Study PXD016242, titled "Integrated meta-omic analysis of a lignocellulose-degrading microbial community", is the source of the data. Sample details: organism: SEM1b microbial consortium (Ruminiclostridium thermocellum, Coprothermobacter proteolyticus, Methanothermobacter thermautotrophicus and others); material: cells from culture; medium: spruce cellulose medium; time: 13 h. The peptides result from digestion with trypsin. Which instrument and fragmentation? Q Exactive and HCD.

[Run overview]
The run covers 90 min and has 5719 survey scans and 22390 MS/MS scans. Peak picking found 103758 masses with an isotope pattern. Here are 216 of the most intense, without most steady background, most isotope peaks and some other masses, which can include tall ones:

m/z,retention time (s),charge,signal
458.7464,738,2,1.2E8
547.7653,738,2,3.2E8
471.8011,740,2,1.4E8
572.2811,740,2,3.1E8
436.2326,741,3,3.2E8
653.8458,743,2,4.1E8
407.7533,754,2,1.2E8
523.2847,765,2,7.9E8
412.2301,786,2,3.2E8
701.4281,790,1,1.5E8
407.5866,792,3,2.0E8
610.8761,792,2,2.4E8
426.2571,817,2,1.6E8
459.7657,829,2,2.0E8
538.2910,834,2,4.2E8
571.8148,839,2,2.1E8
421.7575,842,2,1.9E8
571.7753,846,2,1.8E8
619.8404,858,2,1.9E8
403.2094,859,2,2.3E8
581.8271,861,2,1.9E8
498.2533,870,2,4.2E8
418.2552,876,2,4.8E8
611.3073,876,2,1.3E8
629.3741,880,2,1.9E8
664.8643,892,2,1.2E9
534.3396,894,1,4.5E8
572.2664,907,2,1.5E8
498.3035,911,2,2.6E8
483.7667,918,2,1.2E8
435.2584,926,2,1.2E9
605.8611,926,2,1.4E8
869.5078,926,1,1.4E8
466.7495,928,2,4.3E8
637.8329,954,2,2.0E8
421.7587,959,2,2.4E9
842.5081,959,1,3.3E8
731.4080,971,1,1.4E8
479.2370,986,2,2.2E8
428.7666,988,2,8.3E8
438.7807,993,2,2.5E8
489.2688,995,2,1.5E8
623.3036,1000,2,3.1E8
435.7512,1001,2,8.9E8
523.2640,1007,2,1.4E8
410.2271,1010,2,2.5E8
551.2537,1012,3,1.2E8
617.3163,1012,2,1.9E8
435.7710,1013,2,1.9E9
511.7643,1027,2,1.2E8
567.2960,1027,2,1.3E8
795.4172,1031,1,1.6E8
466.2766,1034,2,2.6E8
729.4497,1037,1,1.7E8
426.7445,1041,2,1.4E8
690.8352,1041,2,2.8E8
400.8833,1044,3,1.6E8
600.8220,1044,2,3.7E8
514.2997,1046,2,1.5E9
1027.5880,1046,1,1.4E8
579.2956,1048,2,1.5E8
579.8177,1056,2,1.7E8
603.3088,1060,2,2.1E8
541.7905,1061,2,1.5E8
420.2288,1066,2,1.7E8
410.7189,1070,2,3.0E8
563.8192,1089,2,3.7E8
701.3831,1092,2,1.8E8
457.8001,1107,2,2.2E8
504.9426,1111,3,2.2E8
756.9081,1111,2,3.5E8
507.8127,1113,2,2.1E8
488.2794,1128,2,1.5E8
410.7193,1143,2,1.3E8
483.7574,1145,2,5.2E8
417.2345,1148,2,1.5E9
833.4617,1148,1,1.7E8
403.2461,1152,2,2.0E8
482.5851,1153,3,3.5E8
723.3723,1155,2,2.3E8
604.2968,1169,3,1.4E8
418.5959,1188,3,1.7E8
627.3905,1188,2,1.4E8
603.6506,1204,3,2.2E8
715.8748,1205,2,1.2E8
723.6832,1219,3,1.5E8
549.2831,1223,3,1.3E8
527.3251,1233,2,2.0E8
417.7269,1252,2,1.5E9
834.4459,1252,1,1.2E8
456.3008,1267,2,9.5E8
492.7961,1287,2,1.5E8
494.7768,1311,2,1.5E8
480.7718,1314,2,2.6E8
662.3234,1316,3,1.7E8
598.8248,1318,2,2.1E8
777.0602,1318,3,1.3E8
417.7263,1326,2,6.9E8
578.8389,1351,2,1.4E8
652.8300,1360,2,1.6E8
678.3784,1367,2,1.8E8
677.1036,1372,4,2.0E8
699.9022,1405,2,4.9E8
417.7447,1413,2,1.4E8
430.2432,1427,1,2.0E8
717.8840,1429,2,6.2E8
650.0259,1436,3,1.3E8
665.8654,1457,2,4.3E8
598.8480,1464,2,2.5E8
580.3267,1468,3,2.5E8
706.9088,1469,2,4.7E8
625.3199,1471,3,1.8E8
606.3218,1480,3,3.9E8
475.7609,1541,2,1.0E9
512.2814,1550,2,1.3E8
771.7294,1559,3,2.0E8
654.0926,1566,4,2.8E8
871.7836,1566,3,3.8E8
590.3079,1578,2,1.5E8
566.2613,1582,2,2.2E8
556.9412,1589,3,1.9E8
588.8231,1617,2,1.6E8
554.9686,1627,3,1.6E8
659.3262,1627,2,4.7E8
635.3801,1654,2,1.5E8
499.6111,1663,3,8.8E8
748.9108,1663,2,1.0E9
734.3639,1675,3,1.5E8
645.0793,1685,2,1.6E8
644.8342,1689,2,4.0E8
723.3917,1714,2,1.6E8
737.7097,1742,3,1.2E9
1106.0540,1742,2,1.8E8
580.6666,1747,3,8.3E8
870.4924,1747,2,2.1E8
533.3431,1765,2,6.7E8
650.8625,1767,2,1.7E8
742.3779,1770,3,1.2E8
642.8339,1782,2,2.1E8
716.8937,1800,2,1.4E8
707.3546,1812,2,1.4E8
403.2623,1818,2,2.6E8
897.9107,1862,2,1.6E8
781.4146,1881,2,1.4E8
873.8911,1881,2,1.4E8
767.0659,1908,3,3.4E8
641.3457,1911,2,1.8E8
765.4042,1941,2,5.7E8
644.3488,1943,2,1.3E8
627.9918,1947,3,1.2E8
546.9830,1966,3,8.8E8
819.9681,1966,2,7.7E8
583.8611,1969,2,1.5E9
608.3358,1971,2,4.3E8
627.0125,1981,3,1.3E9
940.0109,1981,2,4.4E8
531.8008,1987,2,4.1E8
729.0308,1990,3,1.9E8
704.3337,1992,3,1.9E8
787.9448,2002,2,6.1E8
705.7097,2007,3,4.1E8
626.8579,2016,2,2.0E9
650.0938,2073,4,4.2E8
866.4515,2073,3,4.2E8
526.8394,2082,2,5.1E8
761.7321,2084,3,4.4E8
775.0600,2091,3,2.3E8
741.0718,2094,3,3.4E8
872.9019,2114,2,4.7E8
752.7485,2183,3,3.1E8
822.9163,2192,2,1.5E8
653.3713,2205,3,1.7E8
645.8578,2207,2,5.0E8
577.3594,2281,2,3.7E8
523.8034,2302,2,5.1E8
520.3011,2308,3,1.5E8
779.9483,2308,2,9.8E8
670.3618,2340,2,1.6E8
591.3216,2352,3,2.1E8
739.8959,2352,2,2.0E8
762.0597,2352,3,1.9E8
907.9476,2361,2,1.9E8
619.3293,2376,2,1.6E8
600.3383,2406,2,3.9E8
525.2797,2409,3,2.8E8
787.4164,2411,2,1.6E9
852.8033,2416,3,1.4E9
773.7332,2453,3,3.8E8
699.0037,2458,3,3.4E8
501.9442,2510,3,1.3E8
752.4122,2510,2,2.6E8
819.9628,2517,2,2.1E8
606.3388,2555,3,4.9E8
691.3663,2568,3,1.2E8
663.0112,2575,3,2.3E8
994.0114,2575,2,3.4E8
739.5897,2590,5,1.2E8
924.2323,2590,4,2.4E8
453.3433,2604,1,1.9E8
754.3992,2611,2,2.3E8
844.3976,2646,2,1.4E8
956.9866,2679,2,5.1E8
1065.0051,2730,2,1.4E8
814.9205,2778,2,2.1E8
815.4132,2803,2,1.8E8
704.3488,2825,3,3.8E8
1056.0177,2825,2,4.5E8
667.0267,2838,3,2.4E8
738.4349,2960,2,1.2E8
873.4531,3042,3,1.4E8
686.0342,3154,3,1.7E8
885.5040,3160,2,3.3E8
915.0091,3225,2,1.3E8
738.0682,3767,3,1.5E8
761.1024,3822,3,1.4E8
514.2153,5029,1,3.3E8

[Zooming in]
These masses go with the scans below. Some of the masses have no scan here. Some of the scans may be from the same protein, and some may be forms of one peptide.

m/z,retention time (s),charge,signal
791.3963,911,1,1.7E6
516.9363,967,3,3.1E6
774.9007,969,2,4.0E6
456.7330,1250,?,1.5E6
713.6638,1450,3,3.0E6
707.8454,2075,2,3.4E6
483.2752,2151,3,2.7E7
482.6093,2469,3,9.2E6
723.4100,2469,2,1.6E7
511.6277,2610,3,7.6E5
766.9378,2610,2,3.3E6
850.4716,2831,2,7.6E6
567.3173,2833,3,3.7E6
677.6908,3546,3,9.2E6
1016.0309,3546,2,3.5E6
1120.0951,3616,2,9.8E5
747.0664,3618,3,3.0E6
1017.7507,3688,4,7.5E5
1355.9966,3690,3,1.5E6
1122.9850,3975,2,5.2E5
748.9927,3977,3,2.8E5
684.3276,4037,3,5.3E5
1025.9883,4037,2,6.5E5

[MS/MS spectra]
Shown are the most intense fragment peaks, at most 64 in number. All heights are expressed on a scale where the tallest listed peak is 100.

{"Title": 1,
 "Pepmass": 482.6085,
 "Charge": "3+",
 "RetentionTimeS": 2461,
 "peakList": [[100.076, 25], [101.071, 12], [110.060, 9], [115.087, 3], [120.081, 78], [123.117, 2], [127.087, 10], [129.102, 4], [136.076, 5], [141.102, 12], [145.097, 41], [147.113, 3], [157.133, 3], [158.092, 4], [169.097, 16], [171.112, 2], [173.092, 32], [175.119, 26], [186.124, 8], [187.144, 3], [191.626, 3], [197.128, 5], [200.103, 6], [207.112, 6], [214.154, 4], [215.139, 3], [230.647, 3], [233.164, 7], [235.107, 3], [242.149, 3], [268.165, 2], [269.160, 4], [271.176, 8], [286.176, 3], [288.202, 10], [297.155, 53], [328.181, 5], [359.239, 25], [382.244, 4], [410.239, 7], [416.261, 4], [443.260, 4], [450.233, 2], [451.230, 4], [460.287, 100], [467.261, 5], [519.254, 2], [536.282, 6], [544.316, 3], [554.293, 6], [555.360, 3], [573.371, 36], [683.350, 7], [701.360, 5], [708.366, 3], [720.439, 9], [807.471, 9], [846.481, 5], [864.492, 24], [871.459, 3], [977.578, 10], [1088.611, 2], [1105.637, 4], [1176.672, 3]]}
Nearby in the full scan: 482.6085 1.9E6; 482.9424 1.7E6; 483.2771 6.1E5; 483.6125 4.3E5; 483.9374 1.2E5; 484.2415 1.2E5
Assigned peaks:
- 175.119: y1 +R
- 288.202: y2 +L
- 359.239: y3 +A
- 460.287: y4 +T
- 230.647: y4 2+
- 573.371: y5 +I
- 720.439: y6 +F
- 807.471: y7 +S
- 864.492: y8 +G
- 977.578: y9 +I
- 1105.637: y10 +Q
- 1176.672: y11 +A
- 173.092: b2 +AT
- 158.092: y1-NH3
- 271.176: y2-NH3
- 443.260: y4-NH3
- 555.360: y5-H2O
- 846.481: y8-H2O
- 1088.611: y10-NH3
- 544.316: y10-H2O 2+
- 451.230: b5-H2O
- 708.366: b8-H2O
- 145.097: a2
- 242.149: a3
- 141.102: PA-CO internal
- 169.097: PA internal
- 171.112: IG internal
- 187.144: IT-CO internal
- 197.128: IT-H2O internal
- 200.103: AQ internal
- 207.112: SF-CO internal
- 215.139: IT internal
- 235.107: SF internal
- 268.165: ITA-H2O internal
- 286.176: ITA internal
- 297.155: PAQ internal
- 410.239: PAQI internal
- 467.261: PAQIG internal
- 554.293: PAQIGS internal
- 101.071: Imm-Q
- 120.081: Imm-F
Best match: ATPAQIGSFITALR
Estimated confidence: 99%
From: Anthranilate phosphoribosyltransferase (trpD, A3DDS8, Acetivibrio thermocellus)

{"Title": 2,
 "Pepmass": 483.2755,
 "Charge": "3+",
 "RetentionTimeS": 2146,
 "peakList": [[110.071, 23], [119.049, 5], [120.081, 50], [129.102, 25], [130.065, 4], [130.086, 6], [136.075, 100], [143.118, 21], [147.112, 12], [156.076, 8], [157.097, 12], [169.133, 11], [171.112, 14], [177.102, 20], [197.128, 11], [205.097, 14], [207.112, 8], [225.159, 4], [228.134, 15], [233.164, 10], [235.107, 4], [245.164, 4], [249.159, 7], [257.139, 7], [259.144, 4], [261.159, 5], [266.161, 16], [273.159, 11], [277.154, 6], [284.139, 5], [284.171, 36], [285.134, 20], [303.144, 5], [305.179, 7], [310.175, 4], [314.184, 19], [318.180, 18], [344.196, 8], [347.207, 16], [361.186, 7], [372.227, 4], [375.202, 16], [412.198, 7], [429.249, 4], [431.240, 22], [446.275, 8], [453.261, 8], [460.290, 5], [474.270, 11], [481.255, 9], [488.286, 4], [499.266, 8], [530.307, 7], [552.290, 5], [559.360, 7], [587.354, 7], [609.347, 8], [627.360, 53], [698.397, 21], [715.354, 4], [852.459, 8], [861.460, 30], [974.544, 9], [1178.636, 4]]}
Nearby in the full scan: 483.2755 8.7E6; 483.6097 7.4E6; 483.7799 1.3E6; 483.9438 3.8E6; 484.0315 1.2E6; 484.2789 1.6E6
Assigned peaks:
- 147.112: y1 +K
- 284.171: y2 +H
- 431.240: y3 +F
- 530.307: y4 +V
- 627.360: y5 +P
- 314.184: y5 2+
- 698.397: y6 +A
- 861.460: y7 +Y
- 974.544: y8 +I
- 1178.636: y10 +GF
- 157.097: b2 +VG
- 474.270: b5 +IGF
- 587.354: b6 +I
- 130.086: y1-NH3
- 266.161: y2-H2O
- 129.102: a2
- 446.275: a5
- 559.360: a6
- 143.118: GI-CO internal
- 169.133: PV-CO internal
- 171.112: GI internal
- 177.102: GF-CO internal
- 197.128: PV internal
- 205.097: GF internal
- 207.112: YA-CO internal
- 228.134: GIG internal
- 233.164: FI-CO internal
- 235.107: YA internal
- 249.159: IY-CO internal
- 257.139: FH-CO internal
- 261.159: FI internal
- 277.154: IY internal
- 285.134: FH internal
- 318.180: IGF internal
- 344.196: PVF internal
- 375.202: GIGF internal
- 481.255: PVFH internal
- 110.071: Imm-H
- 120.081: Imm-F
- 136.075: Imm-Y
Best match: VGIGFIYAPVFHK
Estimated confidence: 99%
From: Anthranilate phosphoribosyltransferase (trpD, A3DDS8, Acetivibrio thermocellus)

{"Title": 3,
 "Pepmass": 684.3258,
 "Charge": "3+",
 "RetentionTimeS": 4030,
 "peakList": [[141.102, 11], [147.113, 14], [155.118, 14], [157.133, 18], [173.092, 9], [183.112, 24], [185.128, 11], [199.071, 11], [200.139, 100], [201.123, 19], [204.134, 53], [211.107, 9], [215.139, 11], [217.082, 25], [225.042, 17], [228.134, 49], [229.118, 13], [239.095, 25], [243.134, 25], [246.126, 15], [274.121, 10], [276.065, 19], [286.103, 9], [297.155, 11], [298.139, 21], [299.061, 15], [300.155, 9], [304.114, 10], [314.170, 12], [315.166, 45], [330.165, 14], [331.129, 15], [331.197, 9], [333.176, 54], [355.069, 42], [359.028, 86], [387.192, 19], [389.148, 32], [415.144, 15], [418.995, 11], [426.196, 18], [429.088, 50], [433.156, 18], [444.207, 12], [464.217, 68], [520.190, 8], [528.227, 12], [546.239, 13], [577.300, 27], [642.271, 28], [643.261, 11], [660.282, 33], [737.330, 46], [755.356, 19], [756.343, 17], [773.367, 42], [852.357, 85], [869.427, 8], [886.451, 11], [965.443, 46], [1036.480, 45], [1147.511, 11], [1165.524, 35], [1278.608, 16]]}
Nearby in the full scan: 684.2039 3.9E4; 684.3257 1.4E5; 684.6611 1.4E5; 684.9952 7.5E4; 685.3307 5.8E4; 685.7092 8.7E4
Assigned peaks:
- 147.113: y1 +K
- 204.134: y2 +G
- 333.176: y3 +E
- 464.217: y4 +M
- 577.300: y5 +I
- 737.330: y6 +C(+57.02)
- 852.357: y7 +D
- 965.443: y8 +L
- 1036.480: y9 +A
- 1165.524: y10 +E
- 1278.608: y11 +I
- 228.134: b2 +NL
- 315.166: b3 +S
- 444.207: b4 +E
- 660.282: b6 +SE
- 773.367: b7 +I
- 886.451: b8 +I
- 1147.511: y10-H2O
- 211.107: b2-NH3
- 297.155: b3-H2O
- 298.139: b3-NH3
- 426.196: b4-H2O
- 642.271: b6-H2O
- 643.261: b6-NH3
- 755.356: b7-H2O
- 756.343: b7-NH3
- 869.427: b8-NH3
- 200.139: a2
- 157.133: AL-CO internal
- 183.112: LS-H2O internal
- 185.128: AL internal
- 199.071: SE-H2O internal
- 201.123: LS internal
- 215.139: EI-CO internal
- 217.082: SE internal
- 229.118: LD internal
- 243.134: EI internal
- 246.126: C(+57.02)I-CO internal
- 274.121: C(+57.02)I internal
- 276.065: DC(+57.02) internal
- 286.103: SES-H2O internal
- 300.155: ALD internal
- 304.114: SES internal
- 314.170: IEA internal
- 330.165: LSE internal
- 389.148: LDC(+57.02) internal
- 433.156: SESE internal
- 520.190: DC(+57.02)IM internal
Best match: NLSESEIIEALDC(+57.02)IMEGK
Estimated confidence: 99%
From: Anthranilate phosphoribosyltransferase (trpD, A3DDS8, Acetivibrio thermocellus)

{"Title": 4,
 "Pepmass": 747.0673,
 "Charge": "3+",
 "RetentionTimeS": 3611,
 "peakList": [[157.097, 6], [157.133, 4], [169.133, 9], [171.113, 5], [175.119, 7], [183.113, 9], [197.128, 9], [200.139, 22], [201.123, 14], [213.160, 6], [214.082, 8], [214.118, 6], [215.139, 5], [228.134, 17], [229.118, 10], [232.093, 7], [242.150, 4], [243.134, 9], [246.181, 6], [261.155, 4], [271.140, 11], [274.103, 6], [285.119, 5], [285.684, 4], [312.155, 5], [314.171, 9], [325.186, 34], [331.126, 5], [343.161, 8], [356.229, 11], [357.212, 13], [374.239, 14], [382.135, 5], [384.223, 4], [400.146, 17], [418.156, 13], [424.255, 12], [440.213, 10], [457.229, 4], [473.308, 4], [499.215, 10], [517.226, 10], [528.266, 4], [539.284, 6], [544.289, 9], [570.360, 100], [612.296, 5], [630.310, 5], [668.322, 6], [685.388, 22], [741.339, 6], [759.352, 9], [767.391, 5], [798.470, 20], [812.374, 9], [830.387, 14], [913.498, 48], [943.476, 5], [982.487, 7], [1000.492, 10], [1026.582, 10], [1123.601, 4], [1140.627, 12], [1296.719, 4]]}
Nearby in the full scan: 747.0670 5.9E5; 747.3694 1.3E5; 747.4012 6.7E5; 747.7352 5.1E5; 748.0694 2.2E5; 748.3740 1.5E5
Assigned peaks:
- 246.181: y2 +VK
- 374.239: y3 +Q
- 473.308: y4 +V
- 570.360: y5 +P
- 285.684: y5 2+
- 685.388: y6 +D
- 798.470: y7 +L
- 913.498: y8 +D
- 1026.582: y9 +I
- 1140.627: y10 +N
- 1296.719: y12 +GV
- 232.093: b3 +SGS
- 418.156: b5 +AD
- 517.226: b6 +V
- 630.310: b7 +L
- 759.352: b8 +E
- 830.387: b9 +A
- 943.476: b10 +L
- 1000.492: b11 +G
- 356.229: y3-H2O
- 357.212: y3-NH3
- 1123.601: y10-NH3
- 214.082: b3-H2O
- 285.119: b4-H2O
- 400.146: b5-H2O
- 499.215: b6-H2O
- 612.296: b7-H2O
- 741.339: b8-H2O
- 812.374: b9-H2O
- 982.487: b11-H2O
- 157.097: GV internal
- 169.133: PV-CO internal
- 171.113: LG internal
- 197.128: PV internal
- 200.139: NI-CO internal
- 201.123: ID-CO internal
- 213.160: VL internal
- 214.118: VN internal
- 215.139: LE-CO internal
- 228.134: NI internal
- 229.118: ID internal
- 242.150: ALG internal
- 243.134: LE internal
- 271.140: GVN internal
- 274.103: SAD internal
- 312.155: DPV internal
- 314.171: LEA internal
- 325.186: PVQ internal
- 331.126: GSAD internal
- 343.161: NID internal
- 384.223: LGVN internal
- 424.255: PVQV internal
- 440.213: DPVQ internal
- 457.229: DVLE internal
Best match: SGSADVLEALGVNIDLDPVQVK
Estimated confidence: 99%
From: Anthranilate phosphoribosyltransferase (trpD, A3DDS8, Acetivibrio thermocellus)

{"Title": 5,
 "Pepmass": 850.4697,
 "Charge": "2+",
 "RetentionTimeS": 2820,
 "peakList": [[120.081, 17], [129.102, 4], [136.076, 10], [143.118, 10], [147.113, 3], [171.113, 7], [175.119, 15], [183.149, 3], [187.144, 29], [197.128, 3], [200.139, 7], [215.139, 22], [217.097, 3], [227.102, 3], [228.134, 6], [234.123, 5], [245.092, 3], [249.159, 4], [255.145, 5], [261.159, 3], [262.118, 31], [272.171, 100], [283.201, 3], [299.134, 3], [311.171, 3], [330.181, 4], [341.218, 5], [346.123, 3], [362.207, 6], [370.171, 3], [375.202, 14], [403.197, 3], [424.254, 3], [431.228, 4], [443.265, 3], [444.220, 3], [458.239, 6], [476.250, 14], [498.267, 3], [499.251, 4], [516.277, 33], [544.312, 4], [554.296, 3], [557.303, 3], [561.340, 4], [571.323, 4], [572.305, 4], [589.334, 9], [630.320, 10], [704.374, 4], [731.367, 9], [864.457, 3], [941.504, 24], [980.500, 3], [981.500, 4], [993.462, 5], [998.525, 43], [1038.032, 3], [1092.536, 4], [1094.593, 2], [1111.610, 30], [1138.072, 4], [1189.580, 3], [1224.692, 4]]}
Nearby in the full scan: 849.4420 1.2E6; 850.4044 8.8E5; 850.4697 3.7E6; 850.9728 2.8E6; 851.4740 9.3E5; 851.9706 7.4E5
Assigned peaks:
- 147.113: y1 +K
- 516.277: y5
- 630.320: y6 +N
- 731.367: y7 +T
- 941.504: y9 +PL
- 998.525: y10 +G
- 1111.610: y11 +L
- 1224.692: y12 +I
- 215.139: b2 +TI
- 362.207: b3 +F
- 476.250: b4 +N
- 589.334: b5 +I
- 129.102: y1-H2O
- 200.139: y2-H2O
- 498.267: y5-H2O
- 499.251: y5-NH3
- 981.500: y10-NH3
- 197.128: b2-H2O
- 458.239: b4-H2O
- 571.323: b5-H2O
- 572.305: b5-NH3
- 187.144: a2
- 561.340: a5
- 143.118: LG-CO internal
- 171.113: LG internal
- 228.134: NI internal
- 234.123: FN-CO internal
- 261.159: IF internal
- 262.118: FN internal
- 299.134: NPS internal
- 341.218: NIL internal
- 370.171: PSNA internal
- 375.202: IFN internal
- 120.081: Imm-F
Best match: TIFNILGPLTNPSNAK
Estimated confidence: 99%
From: Anthranilate phosphoribosyltransferase (trpD, A3DDS8, Acetivibrio thermocellus)

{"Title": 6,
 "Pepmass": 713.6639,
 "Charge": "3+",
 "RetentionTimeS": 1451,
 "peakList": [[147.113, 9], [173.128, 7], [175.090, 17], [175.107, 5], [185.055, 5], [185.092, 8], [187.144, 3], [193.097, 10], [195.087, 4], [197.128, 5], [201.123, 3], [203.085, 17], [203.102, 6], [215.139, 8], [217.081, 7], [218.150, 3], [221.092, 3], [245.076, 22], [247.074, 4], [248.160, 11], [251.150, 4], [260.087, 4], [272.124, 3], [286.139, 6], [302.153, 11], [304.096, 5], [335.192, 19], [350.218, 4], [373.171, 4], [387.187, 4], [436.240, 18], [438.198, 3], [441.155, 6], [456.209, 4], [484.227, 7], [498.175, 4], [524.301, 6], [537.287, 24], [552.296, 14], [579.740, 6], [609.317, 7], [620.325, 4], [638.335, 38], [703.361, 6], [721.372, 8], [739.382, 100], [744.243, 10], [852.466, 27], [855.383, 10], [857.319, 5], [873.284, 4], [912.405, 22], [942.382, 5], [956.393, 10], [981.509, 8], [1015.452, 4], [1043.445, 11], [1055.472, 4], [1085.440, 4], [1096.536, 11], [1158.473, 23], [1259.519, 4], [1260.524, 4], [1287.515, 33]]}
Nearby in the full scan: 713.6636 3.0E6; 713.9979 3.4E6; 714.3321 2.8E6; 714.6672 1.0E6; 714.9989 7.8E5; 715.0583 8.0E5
Assigned peaks:
- 147.113: y1 +K
- 248.160: y2 +T
- 335.192: y3 +S
- 436.240: y4 +T
- 537.287: y5 +T
- 638.335: y6 +T
- 739.382: y7 +T
- 852.466: y8 +I
- 981.509: y9 +E
- 1096.536: y10 +D
- 203.085: b2 +AM
- 302.153: b3 +V
- 552.296: b5 +IH
- 609.317: b6 +G
- 855.383: b8 +MD
- 912.405: b9 +G
- 1043.445: b10 +M
- 1158.473: b11 +D
- 579.740: b11 2+
- 1287.515: b12 +E
- 620.325: y6-H2O
- 721.372: y7-H2O
- 175.090: a2
- 524.301: a5
- 1015.452: a10
- 1259.519: a12
- 175.107: TT-CO internal
- 185.092: TT-H2O internal
- 187.144: IT-CO internal
- 195.087: HG internal
- 197.128: IT-H2O internal
- 203.102: TT internal
- 215.139: IT internal
- 217.081: DE-CO internal
- 245.076: DE internal
- 247.074: MD internal
- 251.150: IH internal
- 304.096: GMD internal
- 350.218: VIH internal
- 441.155: HGMD internal
- 1260.524: a12 isotope
Best match: AMVIHGMDGMDEITTTTSTK
Estimated confidence: 99%
From: Anthranilate phosphoribosyltransferase (trpD, A3DDS8, Acetivibrio thermocellus)

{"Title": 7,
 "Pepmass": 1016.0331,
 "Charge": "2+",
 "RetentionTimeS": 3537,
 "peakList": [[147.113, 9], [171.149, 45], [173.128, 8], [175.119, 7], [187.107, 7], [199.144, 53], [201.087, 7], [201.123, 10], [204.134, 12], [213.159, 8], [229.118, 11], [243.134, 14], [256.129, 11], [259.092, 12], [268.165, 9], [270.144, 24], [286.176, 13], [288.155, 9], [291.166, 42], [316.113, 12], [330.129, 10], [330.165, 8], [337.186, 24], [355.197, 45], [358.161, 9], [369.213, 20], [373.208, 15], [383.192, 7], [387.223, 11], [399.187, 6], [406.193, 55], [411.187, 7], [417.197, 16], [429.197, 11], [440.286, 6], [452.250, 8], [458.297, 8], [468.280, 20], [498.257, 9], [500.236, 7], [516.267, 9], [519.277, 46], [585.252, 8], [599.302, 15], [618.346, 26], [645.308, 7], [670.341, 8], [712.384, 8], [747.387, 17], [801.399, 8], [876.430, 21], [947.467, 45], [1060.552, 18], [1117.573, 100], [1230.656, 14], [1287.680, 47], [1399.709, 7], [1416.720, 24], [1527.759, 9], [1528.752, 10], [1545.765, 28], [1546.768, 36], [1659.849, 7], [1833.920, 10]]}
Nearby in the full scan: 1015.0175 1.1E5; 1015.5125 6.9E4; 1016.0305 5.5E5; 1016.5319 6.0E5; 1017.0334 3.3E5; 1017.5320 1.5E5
Assigned peaks:
- 147.113: y1 +K
- 204.134: y2 +G
- 291.166: y3 +S
- 406.193: y4 +D
- 519.277: y5 +I
- 618.346: y6 +V
- 747.387: y7 +E
- 876.430: y8 +E
- 947.467: y9 +A
- 1060.552: y10 +L
- 1117.573: y11 +G
- 1230.656: y12 +I
- 1287.680: y13 +G
- 1416.720: y14 +E
- 1545.765: y15 +E
- 199.144: b2 +VV
- 286.176: b3 +S
- 373.208: b4 +S
- 801.399: b8
- 187.107: y2-NH3
- 1527.759: y15-H2O
- 268.165: b3-H2O
- 355.197: b4-H2O
- 468.280: b5-H2O
- 171.149: a2
- 173.128: SI-CO internal
- 201.087: AE internal
- 201.123: SI internal
- 213.159: VI internal
- 229.118: EV internal
- 243.134: IE internal
- 259.092: EE internal
- 270.144: SSI-H2O internal
- 288.155: SSI internal
- 316.113: EEG internal
- 330.129: AEE internal
- 330.165: SIE internal
- 358.161: EEV internal
- 387.223: VSSI internal
- 417.197: SSIE internal
- 429.197: IEEG internal
- 1528.752: y15-H2O isotope
- 1546.768: y15 isotope
Best match: VVSSIEEGIGLAEEVIDSGK
Estimated confidence: 99%
From: Anthranilate phosphoribosyltransferase (trpD, A3DDS8, Acetivibrio thermocellus)

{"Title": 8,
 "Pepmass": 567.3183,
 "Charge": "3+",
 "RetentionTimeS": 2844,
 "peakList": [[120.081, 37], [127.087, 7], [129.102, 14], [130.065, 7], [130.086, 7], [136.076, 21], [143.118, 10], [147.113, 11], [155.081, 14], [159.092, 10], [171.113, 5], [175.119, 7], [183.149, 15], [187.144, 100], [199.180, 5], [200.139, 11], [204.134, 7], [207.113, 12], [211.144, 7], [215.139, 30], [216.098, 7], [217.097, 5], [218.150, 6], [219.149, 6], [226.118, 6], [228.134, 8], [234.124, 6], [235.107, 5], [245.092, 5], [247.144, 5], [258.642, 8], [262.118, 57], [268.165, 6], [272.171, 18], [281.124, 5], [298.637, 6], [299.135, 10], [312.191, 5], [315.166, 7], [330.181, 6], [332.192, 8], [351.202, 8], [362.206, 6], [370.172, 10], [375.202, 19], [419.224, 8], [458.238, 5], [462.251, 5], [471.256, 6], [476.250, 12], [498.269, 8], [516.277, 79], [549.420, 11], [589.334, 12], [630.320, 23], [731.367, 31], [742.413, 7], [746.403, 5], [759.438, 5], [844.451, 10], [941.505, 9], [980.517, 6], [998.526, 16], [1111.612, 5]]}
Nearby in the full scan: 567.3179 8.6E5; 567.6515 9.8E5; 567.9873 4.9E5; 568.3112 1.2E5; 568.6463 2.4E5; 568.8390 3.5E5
Same neutral mass as scan 5, in a different charge state and at about the same time. The peaks in common include scan 5's b5, y1, y5, y6, y7, y9, y10 and y11.
Assigned peaks:
- 147.113: y1 +K
- 218.150: y2 +A
- 332.192: y3 +N
- 419.224: y4 +S
- 516.277: y5 +P
- 258.642: y5 2+
- 630.320: y6 +N
- 731.367: y7 +T
- 844.451: y8 +L
- 941.505: y9 +P
- 471.256: y9 2+
- 998.526: y10 +G
- 1111.612: y11 +L
- 215.139: b2 +TI
- 362.206: b3 +F
- 476.250: b4 +N
- 589.334: b5 +I
- 759.438: b7 +LG
- 129.102: y1-H2O
- 130.086: y1-NH3
- 200.139: y2-H2O
- 315.166: y3-NH3
- 498.269: y5-H2O
- 462.251: y9-H2O 2+
- 980.517: y10-H2O
- 458.238: b4-H2O
- 742.413: b7-NH3
- 187.144: a2
- 127.087: GP-CO internal
- 143.118: LG-CO internal
- 155.081: GP internal
- 171.113: LG internal
- 183.149: PL-CO internal
- 211.144: PL internal
- 216.098: TN internal
- 228.134: NI internal
- 234.124: FN-CO internal
- 262.118: FN internal
- 268.165: LGP internal
- 281.124: NPS-H2O internal
- 299.135: NPS internal
- 312.191: PLT internal
- 370.172: PSNA internal
- 375.202: IFN internal
- 120.081: Imm-F
Best match: TIFNILGPLTNPSNAK
Estimated confidence: 99%
From: Anthranilate phosphoribosyltransferase (trpD, A3DDS8, Acetivibrio thermocellus)

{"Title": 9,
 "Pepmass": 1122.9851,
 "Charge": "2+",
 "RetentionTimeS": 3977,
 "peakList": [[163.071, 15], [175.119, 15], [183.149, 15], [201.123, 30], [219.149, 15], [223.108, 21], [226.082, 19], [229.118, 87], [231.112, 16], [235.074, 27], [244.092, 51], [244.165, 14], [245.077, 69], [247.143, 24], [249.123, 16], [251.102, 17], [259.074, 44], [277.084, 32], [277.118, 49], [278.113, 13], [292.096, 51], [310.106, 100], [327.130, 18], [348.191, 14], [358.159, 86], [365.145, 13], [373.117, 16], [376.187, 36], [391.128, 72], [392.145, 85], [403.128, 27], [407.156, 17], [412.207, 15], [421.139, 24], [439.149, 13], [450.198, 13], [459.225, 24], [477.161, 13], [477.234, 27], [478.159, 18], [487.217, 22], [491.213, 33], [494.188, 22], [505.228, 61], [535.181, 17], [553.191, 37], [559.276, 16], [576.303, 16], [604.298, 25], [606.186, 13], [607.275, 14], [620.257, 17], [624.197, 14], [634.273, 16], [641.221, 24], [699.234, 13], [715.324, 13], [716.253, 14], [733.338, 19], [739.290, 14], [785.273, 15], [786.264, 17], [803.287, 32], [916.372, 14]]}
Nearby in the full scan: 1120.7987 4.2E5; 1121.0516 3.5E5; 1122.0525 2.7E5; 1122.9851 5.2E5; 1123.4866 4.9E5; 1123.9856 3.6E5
Assigned peaks:
- 163.071: y2 +SG
- 310.106: y3 +M(+15.99)
- 439.149: y4 +E
- 553.191: y5 +N
- 716.253: y6 +Y
- 803.287: y7 +S
- 916.372: y8 +I
- 229.118: b2 +LD
- 358.159: b3 +E
- 505.228: b4 +F
- 604.298: b5 +V
- 733.338: b6 +E
- 292.096: y3-H2O
- 421.139: y4-H2O
- 535.181: y5-H2O
- 699.234: y6-NH3
- 739.290: y7-CH4SO
- 785.273: y7-H2O
- 786.264: y7-NH3
- 487.217: b4-H2O
- 715.324: b6-H2O
- 201.123: a2
- 477.234: a4
- 576.303: a5
- 348.191: SFI internal
- 365.145: SYN internal
- 373.117: NEM(+15.99)-H2O internal
- 376.187: EFV internal
- 391.128: NEM(+15.99) internal
- 392.145: DEF internal
- 407.156: YNE internal
- 450.198: FTNS internal
- 478.159: NEM(+15.99)S internal
- 491.213: DEFV internal
- 494.188: SYNE internal
Best match: LDEFVEFTNSFISYNEM(+15.99)SG
Estimated confidence: 99%
From: Anthranilate phosphoribosyltransferase (trpD, A3DDS8, Acetivibrio thermocellus)

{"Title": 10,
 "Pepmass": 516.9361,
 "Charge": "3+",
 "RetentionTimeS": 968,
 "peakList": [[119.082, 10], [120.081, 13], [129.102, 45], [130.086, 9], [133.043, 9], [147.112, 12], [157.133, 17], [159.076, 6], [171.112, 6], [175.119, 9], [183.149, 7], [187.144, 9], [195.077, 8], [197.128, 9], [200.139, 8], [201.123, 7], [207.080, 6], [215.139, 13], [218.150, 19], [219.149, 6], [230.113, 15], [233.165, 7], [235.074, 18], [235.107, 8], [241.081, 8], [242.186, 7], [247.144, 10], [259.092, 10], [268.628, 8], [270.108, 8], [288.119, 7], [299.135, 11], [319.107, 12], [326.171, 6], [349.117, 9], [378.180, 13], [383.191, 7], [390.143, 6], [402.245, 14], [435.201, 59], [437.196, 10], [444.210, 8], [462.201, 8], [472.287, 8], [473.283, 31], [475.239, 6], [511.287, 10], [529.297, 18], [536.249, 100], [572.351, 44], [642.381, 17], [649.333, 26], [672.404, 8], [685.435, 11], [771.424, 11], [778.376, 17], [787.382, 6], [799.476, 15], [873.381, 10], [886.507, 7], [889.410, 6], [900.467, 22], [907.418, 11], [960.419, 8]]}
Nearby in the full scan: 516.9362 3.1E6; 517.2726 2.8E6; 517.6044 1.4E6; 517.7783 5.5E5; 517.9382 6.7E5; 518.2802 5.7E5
Assigned peaks:
- 147.112: y1 +K
- 218.150: y2 +A
- 378.180: y3 +C(+57.02)
- 435.201: y4 +G
- 536.249: y5 +T
- 268.628: y5 2+
- 649.333: y6 +I
- 778.376: y7 +E
- 907.418: y8 +E
- 242.186: b2 +IK
- 529.297: b5 +GET
- 642.381: b6 +I
- 771.424: b7 +E
- 900.467: b8 +E
- 129.102: y1-H2O
- 130.086: y1-NH3
- 200.139: y2-H2O
- 201.123: y2-NH3
- 889.410: y8-H2O
- 511.287: b5-H2O
- 159.076: TG internal
- 187.144: TI-CO internal
- 197.128: TI-H2O internal
- 215.139: TI internal
- 241.081: EE-H2O internal
- 259.092: EE internal
- 270.108: GET-H2O internal
- 288.119: GET internal
- 319.107: TGC(+57.02) internal
- 390.143: TGC(+57.02)A internal
- 133.043: Imm-C(cam)
Best match: IKGETIEEITGC(+57.02)AK
Estimated confidence: 99%
From: Anthranilate phosphoribosyltransferase (trpD, A3DDS8, Acetivibrio thermocellus)

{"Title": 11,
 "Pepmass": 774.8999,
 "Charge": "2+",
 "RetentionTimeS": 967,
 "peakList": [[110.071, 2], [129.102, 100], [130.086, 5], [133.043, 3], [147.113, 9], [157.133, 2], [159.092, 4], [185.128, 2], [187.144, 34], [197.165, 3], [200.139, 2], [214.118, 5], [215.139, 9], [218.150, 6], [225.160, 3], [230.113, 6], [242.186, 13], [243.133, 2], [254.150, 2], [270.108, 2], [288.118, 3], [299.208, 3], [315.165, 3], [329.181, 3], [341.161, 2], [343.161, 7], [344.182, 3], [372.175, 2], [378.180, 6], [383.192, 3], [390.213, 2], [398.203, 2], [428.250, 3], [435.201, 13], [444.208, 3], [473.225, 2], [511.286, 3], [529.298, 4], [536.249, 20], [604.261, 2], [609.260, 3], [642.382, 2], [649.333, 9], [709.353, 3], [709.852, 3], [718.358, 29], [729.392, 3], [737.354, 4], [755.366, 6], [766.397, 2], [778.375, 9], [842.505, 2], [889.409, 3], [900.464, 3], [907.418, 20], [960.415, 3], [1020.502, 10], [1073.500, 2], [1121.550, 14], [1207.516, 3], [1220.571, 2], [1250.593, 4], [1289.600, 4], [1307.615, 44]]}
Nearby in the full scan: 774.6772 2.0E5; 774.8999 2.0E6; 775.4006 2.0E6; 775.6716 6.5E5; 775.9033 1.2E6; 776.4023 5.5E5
Same neutral mass as scan 10, at another charge and at about the same time. Shared peaks include that scan's y1, y2, y3, y4, y5, y6, y7 and y8.
Assigned peaks:
- 147.113: y1 +K
- 218.150: y2 +A
- 378.180: y3 +C(+57.02)
- 435.201: y4 +G
- 536.249: y5 +T
- 649.333: y6 +I
- 778.375: y7 +E
- 907.418: y8 +E
- 1020.502: y9 +I
- 1121.550: y10 +T
- 1250.593: y11 +E
- 1307.615: y12 +G
- 718.358: y13 2+ +K
- 242.186: b2 +IK
- 299.208: b3 +G
- 428.250: b4 +E
- 529.298: b5 +T
- 642.382: b6 +I
- 900.464: b8 +EE
- 129.102: y1-H2O
- 130.086: y1-NH3
- 200.139: y2-H2O
- 889.409: y8-H2O
- 1289.600: y12-H2O
- 709.353: y13-H2O 2+
- 225.160: b2-NH3
- 511.286: b5-H2O
- 187.144: TI-CO internal
- 215.139: TI internal
- 243.133: IE internal
- 270.108: GET-H2O internal
- 288.118: GET internal
- 315.165: KGE internal
- 344.182: ETI internal
- 372.175: IEE internal
- 473.225: ETIE internal
- 133.043: Imm-C(cam)
- 709.852: y13-H2O 2+ isotope
Best match: IKGETIEEITGC(+57.02)AK
Estimated confidence: 99%
From: Anthranilate phosphoribosyltransferase (trpD, A3DDS8, Acetivibrio thermocellus)

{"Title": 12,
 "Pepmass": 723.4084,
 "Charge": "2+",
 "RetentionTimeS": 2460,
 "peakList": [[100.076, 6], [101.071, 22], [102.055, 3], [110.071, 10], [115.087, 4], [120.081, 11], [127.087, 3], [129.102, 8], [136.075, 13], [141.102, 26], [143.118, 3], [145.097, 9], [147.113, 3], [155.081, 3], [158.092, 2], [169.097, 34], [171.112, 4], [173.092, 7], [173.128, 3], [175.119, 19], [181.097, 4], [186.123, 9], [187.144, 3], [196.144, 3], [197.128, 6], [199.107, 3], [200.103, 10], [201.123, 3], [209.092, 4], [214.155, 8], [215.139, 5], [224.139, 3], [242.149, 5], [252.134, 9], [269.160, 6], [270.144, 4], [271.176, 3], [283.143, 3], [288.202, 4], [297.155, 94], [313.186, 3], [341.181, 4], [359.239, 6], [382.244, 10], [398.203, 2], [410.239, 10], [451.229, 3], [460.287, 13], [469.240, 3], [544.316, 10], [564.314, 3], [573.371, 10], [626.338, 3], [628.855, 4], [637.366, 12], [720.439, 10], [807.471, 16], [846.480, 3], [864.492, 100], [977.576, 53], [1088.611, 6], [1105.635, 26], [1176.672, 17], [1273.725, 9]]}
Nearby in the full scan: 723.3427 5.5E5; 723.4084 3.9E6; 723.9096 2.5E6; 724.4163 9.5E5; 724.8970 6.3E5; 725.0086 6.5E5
Same neutral mass as scan 1, at another charge and at about the same time. The peaks in common include scan 1's y4, y5, y6, y7, y8, y9, y10 and y11.
Assigned peaks:
- 175.119: y1 +R
- 288.202: y2 +L
- 359.239: y3 +A
- 460.287: y4 +T
- 573.371: y5 +I
- 720.439: y6 +F
- 807.471: y7 +S
- 864.492: y8 +G
- 977.576: y9 +I
- 1105.635: y10 +Q
- 1176.672: y11 +A
- 1273.725: y12 +P
- 637.366: y12 2+
- 173.092: b2 +AT
- 270.144: b3 +P
- 341.181: b4 +A
- 469.240: b5 +Q
- 158.092: y1-NH3
- 271.176: y2-NH3
- 846.480: y8-H2O
- 1088.611: y10-NH3
- 544.316: y10-H2O 2+
- 628.855: y12-NH3 2+
- 155.081: b2-H2O
- 252.134: b3-H2O
- 451.229: b5-H2O
- 564.314: b6-H2O
- 145.097: a2
- 242.149: a3
- 313.186: a4
- 141.102: PA-CO internal
- 143.118: IG-CO internal
- 169.097: PA internal
- 171.112: IG internal
- 181.097: TP-H2O internal
- 187.144: IT-CO internal
- 197.128: IT-H2O internal
- 199.107: TP internal
- 200.103: AQ internal
- 215.139: IT internal
- 297.155: PAQ internal
- 398.203: TPAQ internal
- 410.239: PAQI internal
- 101.071: Imm-Q
- 120.081: Imm-F
Best match: ATPAQIGSFITALR
Estimated confidence: 99%
From: Anthranilate phosphoribosyltransferase (trpD, A3DDS8, Acetivibrio thermocellus)

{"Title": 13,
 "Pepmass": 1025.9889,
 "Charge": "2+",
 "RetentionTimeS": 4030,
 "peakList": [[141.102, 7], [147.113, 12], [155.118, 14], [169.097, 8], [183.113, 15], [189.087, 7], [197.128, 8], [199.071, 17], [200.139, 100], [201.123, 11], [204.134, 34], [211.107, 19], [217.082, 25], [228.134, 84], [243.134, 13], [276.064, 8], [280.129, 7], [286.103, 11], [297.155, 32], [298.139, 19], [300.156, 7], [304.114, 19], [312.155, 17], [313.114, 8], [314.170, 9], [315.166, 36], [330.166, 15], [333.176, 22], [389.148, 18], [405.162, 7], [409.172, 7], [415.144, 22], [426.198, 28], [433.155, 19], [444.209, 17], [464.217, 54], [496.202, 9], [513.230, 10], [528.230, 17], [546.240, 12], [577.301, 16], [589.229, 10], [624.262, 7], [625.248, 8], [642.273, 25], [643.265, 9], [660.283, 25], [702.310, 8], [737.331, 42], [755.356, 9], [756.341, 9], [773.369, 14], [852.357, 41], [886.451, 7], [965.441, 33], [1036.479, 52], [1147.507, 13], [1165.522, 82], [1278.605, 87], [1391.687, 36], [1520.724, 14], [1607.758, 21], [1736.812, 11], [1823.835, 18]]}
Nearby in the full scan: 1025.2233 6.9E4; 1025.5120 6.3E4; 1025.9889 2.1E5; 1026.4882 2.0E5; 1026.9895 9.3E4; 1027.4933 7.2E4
Same neutral mass as scan 3, in a different charge state and at about the same time. Shared peaks include that scan's y4, y5, y6, y7, y8, y9, y10 and y11.
Assigned peaks:
- 147.113: y1 +K
- 204.134: y2 +G
- 333.176: y3 +E
- 464.217: y4 +M
- 577.301: y5 +I
- 737.331: y6 +C(+57.02)
- 852.357: y7 +D
- 965.441: y8 +L
- 1036.479: y9 +A
- 1165.522: y10 +E
- 1278.605: y11 +I
- 1391.687: y12 +I
- 1520.724: y13 +E
- 1607.758: y14 +S
- 1736.812: y15 +E
- 1823.835: y16 +S
- 228.134: b2 +NL
- 315.166: b3 +S
- 444.209: b4 +E
- 660.283: b6 +SE
- 773.369: b7 +I
- 886.451: b8 +I
- 1147.507: y10-H2O
- 211.107: b2-NH3
- 297.155: b3-H2O
- 298.139: b3-NH3
- 426.198: b4-H2O
- 513.230: b5-H2O
- 642.273: b6-H2O
- 755.356: b7-H2O
- 756.341: b7-NH3
- 200.139: a2
- 183.113: LS-H2O internal
- 189.087: SE-CO internal
- 199.071: SE-H2O internal
- 201.123: LS internal
- 217.082: SE internal
- 243.134: EI internal
- 276.064: DC(+57.02) internal
- 286.103: SES-H2O internal
- 300.156: ALD internal
- 304.114: SES internal
- 312.155: LSE-H2O internal
- 314.170: IEA internal
- 330.166: LSE internal
- 389.148: LDC(+57.02) internal
- 405.162: C(+57.02)IM internal
- 433.155: SESE internal
Best match: NLSESEIIEALDC(+57.02)IMEGK
Estimated confidence: 99%
From: Anthranilate phosphoribosyltransferase (trpD, A3DDS8, Acetivibrio thermocellus)

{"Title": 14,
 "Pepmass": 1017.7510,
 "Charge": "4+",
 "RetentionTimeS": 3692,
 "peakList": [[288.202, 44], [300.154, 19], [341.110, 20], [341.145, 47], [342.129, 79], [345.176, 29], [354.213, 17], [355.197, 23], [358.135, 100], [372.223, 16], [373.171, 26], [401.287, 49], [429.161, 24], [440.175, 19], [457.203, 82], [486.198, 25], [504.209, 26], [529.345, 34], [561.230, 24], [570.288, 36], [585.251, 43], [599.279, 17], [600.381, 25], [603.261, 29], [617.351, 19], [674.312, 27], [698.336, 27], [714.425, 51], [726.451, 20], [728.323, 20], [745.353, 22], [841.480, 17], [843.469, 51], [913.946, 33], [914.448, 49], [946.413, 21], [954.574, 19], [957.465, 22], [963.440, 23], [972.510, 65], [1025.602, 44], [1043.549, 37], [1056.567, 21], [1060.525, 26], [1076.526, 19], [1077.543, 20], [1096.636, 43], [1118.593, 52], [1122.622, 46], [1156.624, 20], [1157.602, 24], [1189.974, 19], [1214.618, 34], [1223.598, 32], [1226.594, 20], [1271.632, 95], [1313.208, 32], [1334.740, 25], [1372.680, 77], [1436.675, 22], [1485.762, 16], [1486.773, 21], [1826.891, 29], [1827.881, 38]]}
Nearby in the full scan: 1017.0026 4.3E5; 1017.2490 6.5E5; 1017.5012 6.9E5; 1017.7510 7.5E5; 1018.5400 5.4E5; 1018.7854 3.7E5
Assigned peaks:
- 288.202: y2 +IR
- 401.287: y3 +I
- 529.345: y4 +Q
- 600.381: y5 +A
- 714.425: y6 +N
- 843.469: y7 +E
- 972.510: y8 +E
- 1043.549: y9 +A
- 1214.618: y11 +GN
- 1271.632: y12 +G
- 1372.680: y13 +T
- 1485.762: y14 +L
- 1826.891: y17 +PED
- 913.946: y17 2+
- 957.465: y18 2+ +S
- 358.135: b3 +NNE
- 457.203: b4 +V
- 570.288: b5 +I
- 963.440: b8 +TYE
- 1076.526: b9 +L
- 1223.598: b10 +F
- 341.110: b3-NH3
- 440.175: b4-NH3
- 946.413: b8-NH3
- 341.145: PEN internal
- 342.129: PED internal
- 429.161: SPED internal
- 504.209: PENY internal
- 561.230: PENYG internal
- 674.312: PENYGI internal
- 914.448: y17 2+ isotope
- 1486.773: y14 isotope
- 1827.881: y17 isotope
Best match: NNEVITYELFPENYGIALASPEDLTGGNAEENAQIIR isolated at M+3
Estimated confidence: 90%
Lower-ranked matches: NNEVITYELFPEN(+0.98)YGIALASPEDLTGGNAEENAQIIR isolated at M+2 (10%)
From: Anthranilate phosphoribosyltransferase (trpD, A3DDS8, Acetivibrio thermocellus)

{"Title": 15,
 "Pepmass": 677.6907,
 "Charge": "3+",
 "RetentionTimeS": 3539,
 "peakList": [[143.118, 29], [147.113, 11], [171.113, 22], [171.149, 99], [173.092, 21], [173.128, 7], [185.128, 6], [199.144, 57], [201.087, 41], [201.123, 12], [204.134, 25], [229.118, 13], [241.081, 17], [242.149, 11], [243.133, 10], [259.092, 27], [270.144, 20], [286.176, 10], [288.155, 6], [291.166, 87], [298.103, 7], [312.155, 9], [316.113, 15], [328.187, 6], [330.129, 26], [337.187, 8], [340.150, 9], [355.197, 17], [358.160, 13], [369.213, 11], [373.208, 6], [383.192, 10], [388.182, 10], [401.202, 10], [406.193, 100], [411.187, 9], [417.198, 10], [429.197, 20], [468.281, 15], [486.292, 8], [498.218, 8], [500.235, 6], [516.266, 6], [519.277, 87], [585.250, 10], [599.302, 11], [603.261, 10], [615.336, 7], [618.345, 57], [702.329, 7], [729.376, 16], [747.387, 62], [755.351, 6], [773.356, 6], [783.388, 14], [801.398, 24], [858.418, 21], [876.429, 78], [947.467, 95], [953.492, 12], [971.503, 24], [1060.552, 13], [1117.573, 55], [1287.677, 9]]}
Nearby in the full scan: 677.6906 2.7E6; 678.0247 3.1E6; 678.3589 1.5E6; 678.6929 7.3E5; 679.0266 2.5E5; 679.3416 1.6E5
The same neutral mass as scan 7, in a different charge state and at about the same time. Recurring here: that scan's y5, y6, y7, y8, y9, y10, y11 and y13.
Assigned peaks:
- 147.113: y1 +K
- 204.134: y2 +G
- 291.166: y3 +S
- 406.193: y4 +D
- 519.277: y5 +I
- 618.345: y6 +V
- 747.387: y7 +E
- 876.429: y8 +E
- 947.467: y9 +A
- 1060.552: y10 +L
- 1117.573: y11 +G
- 1287.677: y13 +GI
- 199.144: b2 +VV
- 286.176: b3 +S
- 373.208: b4 +S
- 486.292: b5 +I
- 615.336: b6 +E
- 801.398: b8 +EG
- 971.503: b10 +IG
- 388.182: y4-H2O
- 729.376: y7-H2O
- 858.418: y8-H2O
- 355.197: b4-H2O
- 468.281: b5-H2O
- 783.388: b8-H2O
- 953.492: b10-H2O
- 171.149: a2
- 143.118: GI-CO internal
- 171.113: GI internal
- 173.092: AE-CO internal
- 173.128: SI-CO internal
- 185.128: LA internal
- 201.087: AE internal
- 201.123: SI internal
- 229.118: EV internal
- 241.081: EE-H2O internal
- 242.149: GLA internal
- 243.133: IE internal
- 259.092: EE internal
- 270.144: SSI-H2O internal
- 288.155: SSI internal
- 298.103: EEG-H2O internal
- 316.113: EEG internal
- 328.187: VID internal
- 330.129: AEE internal
- 340.150: EEV-H2O internal
- 358.160: EEV internal
- 417.198: SSIE internal
- 429.197: IEEG internal
Best match: VVSSIEEGIGLAEEVIDSGK
Estimated confidence: 99%
From: Anthranilate phosphoribosyltransferase (trpD, A3DDS8, Acetivibrio thermocellus)

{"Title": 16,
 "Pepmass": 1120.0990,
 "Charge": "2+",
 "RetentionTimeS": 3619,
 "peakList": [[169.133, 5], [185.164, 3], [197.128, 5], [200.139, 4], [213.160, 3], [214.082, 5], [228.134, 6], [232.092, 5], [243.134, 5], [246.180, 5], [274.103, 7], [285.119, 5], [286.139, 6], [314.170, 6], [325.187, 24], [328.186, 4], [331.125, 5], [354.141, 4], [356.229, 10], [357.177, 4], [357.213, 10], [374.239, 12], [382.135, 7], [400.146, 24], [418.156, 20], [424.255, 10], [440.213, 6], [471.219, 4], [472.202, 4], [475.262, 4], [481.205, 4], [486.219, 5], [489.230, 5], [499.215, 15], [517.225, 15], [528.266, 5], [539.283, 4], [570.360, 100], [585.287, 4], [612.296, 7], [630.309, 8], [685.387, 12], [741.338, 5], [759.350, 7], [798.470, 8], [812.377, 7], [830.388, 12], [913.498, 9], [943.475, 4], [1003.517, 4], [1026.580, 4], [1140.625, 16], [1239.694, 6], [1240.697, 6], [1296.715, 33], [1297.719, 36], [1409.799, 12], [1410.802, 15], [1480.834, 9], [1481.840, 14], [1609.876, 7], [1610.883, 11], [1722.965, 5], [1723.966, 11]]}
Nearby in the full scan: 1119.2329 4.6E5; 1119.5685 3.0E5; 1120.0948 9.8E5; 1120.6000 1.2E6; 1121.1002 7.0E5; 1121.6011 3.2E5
Same neutral mass as scan 4, at another charge and at about the same time. The peaks in common include scan 4's y3, y5, y6, y7, y8, y9, y10 and y12.
Assigned peaks:
- 246.180: y2 +VK
- 374.239: y3 +Q
- 570.360: y5 +PV
- 685.387: y6 +D
- 798.470: y7 +L
- 913.498: y8 +D
- 1026.580: y9 +I
- 1140.625: y10 +N
- 1239.694: y11 +V
- 1296.715: y12 +G
- 1409.799: y13 +L
- 1480.834: y14 +A
- 1609.876: y15 +E
- 1722.965: y16 +L
- 232.092: b3 +SGS
- 418.156: b5 +AD
- 517.225: b6 +V
- 630.309: b7 +L
- 759.350: b8 +E
- 830.388: b9 +A
- 943.475: b10 +L
- 356.229: y3-H2O
- 357.213: y3-NH3
- 214.082: b3-H2O
- 285.119: b4-H2O
- 400.146: b5-H2O
- 499.215: b6-H2O
- 612.296: b7-H2O
- 741.338: b8-H2O
- 812.377: b9-H2O
- 489.230: a6
- 169.133: PV-CO internal
- 185.164: VL-CO internal
- 197.128: PV internal
- 200.139: NI-CO internal
- 213.160: VL internal
- 228.134: NI internal
- 243.134: LE internal
- 274.103: SAD internal
- 286.139: ADV internal
- 314.170: LEA internal
- 325.187: PVQ internal
- 328.186: DVL internal
- 331.125: GSAD internal
- 424.255: PVQV internal
- 440.213: DPVQ internal
- 1240.697: y11 isotope
- 1297.719: y12 isotope
- 1410.802: y13 isotope
- 1481.840: y14 isotope
- 1610.883: y15 isotope
Best match: SGSADVLEALGVNIDLDPVQVK
Estimated confidence: 99%
From: Anthranilate phosphoribosyltransferase (trpD, A3DDS8, Acetivibrio thermocellus)

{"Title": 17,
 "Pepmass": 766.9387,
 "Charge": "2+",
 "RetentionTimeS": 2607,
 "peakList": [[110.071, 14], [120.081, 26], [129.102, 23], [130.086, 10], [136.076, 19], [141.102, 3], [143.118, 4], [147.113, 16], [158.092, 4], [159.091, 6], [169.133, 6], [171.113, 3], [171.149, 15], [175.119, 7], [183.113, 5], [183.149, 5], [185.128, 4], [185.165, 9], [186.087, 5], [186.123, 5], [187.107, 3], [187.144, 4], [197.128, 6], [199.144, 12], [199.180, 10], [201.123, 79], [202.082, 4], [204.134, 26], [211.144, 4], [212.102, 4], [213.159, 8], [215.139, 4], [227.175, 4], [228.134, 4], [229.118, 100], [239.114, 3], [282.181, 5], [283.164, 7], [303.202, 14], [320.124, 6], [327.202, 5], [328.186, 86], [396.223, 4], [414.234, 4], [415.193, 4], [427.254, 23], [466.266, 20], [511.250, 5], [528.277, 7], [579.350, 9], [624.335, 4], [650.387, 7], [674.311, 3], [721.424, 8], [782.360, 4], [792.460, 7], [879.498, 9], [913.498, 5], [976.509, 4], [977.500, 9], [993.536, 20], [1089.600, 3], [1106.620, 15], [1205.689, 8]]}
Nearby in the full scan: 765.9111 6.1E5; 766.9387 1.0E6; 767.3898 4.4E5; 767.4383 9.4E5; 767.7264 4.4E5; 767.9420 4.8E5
Assigned peaks:
- 147.113: y1 +K
- 204.134: y2 +G
- 303.202: y3 +V
- 466.266: y4 +Y
- 579.350: y5 +L
- 650.387: y6 +A
- 721.424: y7 +A
- 792.460: y8 +A
- 879.498: y9 +S
- 993.536: y10 +N
- 1106.620: y11 +L
- 1205.689: y12 +V
- 229.118: b2 +DI
- 328.186: b3 +V
- 427.254: b4 +V
- 129.102: y1-H2O
- 130.086: y1-NH3
- 186.123: y2-H2O
- 187.107: y2-NH3
- 976.509: y10-NH3
- 1089.600: y11-NH3
- 201.123: a2
- 171.149: VV-CO internal
- 185.128: AL internal
- 185.165: IV-CO internal
- 199.144: VV internal
- 202.082: NS internal
- 213.159: IV internal
- 228.134: LN internal
- 327.202: VLN internal
- 414.234: VLNS internal
- 136.076: Imm-Y
Best match: DIVVLNSAAALYVGK
Estimated confidence: 99%
From: Anthranilate phosphoribosyltransferase (trpD, A3DDS8, Acetivibrio thermocellus)

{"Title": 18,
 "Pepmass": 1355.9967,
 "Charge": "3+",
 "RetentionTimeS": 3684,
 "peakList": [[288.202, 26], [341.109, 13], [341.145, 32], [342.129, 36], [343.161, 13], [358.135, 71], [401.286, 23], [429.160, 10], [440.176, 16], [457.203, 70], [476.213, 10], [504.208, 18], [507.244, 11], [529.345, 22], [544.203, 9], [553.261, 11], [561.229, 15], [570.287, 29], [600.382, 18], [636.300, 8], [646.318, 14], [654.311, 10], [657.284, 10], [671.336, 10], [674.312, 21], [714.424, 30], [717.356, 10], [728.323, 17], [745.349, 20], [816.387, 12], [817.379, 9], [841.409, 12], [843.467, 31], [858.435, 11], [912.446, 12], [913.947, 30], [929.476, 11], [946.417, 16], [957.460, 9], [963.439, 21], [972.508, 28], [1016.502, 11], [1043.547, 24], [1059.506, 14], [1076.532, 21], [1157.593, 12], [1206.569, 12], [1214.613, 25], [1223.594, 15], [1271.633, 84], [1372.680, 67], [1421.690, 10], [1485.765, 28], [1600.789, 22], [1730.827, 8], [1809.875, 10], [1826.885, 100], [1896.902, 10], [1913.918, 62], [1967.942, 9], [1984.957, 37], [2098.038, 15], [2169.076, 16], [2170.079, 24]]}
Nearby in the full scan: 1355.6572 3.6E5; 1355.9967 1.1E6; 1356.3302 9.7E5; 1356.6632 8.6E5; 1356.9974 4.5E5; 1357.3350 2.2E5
Assigned peaks:
- 288.202: y2 +IR
- 401.286: y3 +I
- 529.345: y4 +Q
- 600.382: y5 +A
- 714.424: y6 +N
- 843.467: y7 +E
- 972.508: y8 +E
- 1043.547: y9 +A
- 1157.593: y10 +N
- 1214.613: y11 +G
- 1271.633: y12 +G
- 1372.680: y13 +T
- 1485.765: y14 +L
- 1600.789: y15 +D
- 1826.885: y17 +PE
- 913.947: y17 2+
- 1913.918: y18 +S
- 957.460: y18 2+
- 1984.957: y19 +A
- 2098.038: y20 +L
- 2169.076: y21 +A
- 1421.690: y27 2+
- 358.135: b3 +NNE
- 457.203: b4 +V
- 570.287: b5 +I
- 671.336: b6 +T
- 963.439: b8 +YE
- 1076.532: b9 +L
- 1223.594: b10 +F
- 1896.902: b16
- 1967.942: b17 +A
- 1809.875: y17-NH3
- 341.109: b3-NH3
- 440.176: b4-NH3
- 553.261: b5-NH3
- 654.311: b6-NH3
- 816.387: b7-H2O
- 817.379: b7-NH3
- 946.417: b8-NH3
- 1059.506: b9-NH3
- 1206.569: b10-NH3
- 341.145: PEN internal
- 342.129: PED internal
- 343.161: NEV internal
- 429.160: SPED internal
- 504.208: PENY internal
- 507.244: ITYE internal
- 561.229: PENYG internal
- 674.312: PENYGI internal
- 2170.079: y21 isotope
Best match: NNEVITYELFPENYGIALASPEDLTGGNAEENAQIIR isolated at M+1
Estimated confidence: 99%
From: Anthranilate phosphoribosyltransferase (trpD, A3DDS8, Acetivibrio thermocellus)

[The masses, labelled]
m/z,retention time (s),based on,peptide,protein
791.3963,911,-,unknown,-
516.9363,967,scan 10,IKGETIEEITGC(+57.02)AK,trpD
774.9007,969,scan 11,IKGETIEEITGC(+57.02)AK,trpD
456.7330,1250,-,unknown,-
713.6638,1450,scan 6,AMVIHGMDGMDEITTTTSTK,trpD
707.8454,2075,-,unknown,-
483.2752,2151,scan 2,VGIGFIYAPVFHK,trpD
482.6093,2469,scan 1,ATPAQIGSFITALR,trpD
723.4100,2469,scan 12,ATPAQIGSFITALR,trpD
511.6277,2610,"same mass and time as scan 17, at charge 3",DIVVLNSAAALYVGK,trpD
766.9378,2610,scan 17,DIVVLNSAAALYVGK,trpD
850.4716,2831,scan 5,TIFNILGPLTNPSNAK,trpD
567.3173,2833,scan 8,TIFNILGPLTNPSNAK,trpD
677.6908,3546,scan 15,VVSSIEEGIGLAEEVIDSGK,trpD
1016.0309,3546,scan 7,VVSSIEEGIGLAEEVIDSGK,trpD
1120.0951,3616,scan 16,SGSADVLEALGVNIDLDPVQVK,trpD
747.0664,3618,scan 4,SGSADVLEALGVNIDLDPVQVK,trpD
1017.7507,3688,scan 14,NNEVITYELFPENYGIALASPEDLTGGNAEENAQIIR isolated at M+3,trpD
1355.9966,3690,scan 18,NNEVITYELFPENYGIALASPEDLTGGNAEENAQIIR isolated at M+1,trpD
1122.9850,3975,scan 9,LDEFVEFTNSFISYNEM(+15.99)SG,trpD
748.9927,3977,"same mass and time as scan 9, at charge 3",LDEFVEFTNSFISYNEM(+15.99)SG,trpD
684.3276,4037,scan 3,NLSESEIIEALDC(+57.02)IMEGK,trpD
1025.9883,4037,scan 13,NLSESEIIEALDC(+57.02)IMEGK,trpD

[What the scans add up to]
- Scans 1, 2, 3, 4, 5, 6, 7, 8, 9, 10, 11, 12, 13, 14, 15, 16, 17 and 18: 11 peptides of Anthranilate phosphoribosyltransferase (trpD, A3DDS8, Acetivibrio thermocellus). These scans cover residues 14-59, 118-139, 145-157, 173-188, 215-234, 240-276, 288-322 and 327-345 of its 345 residues.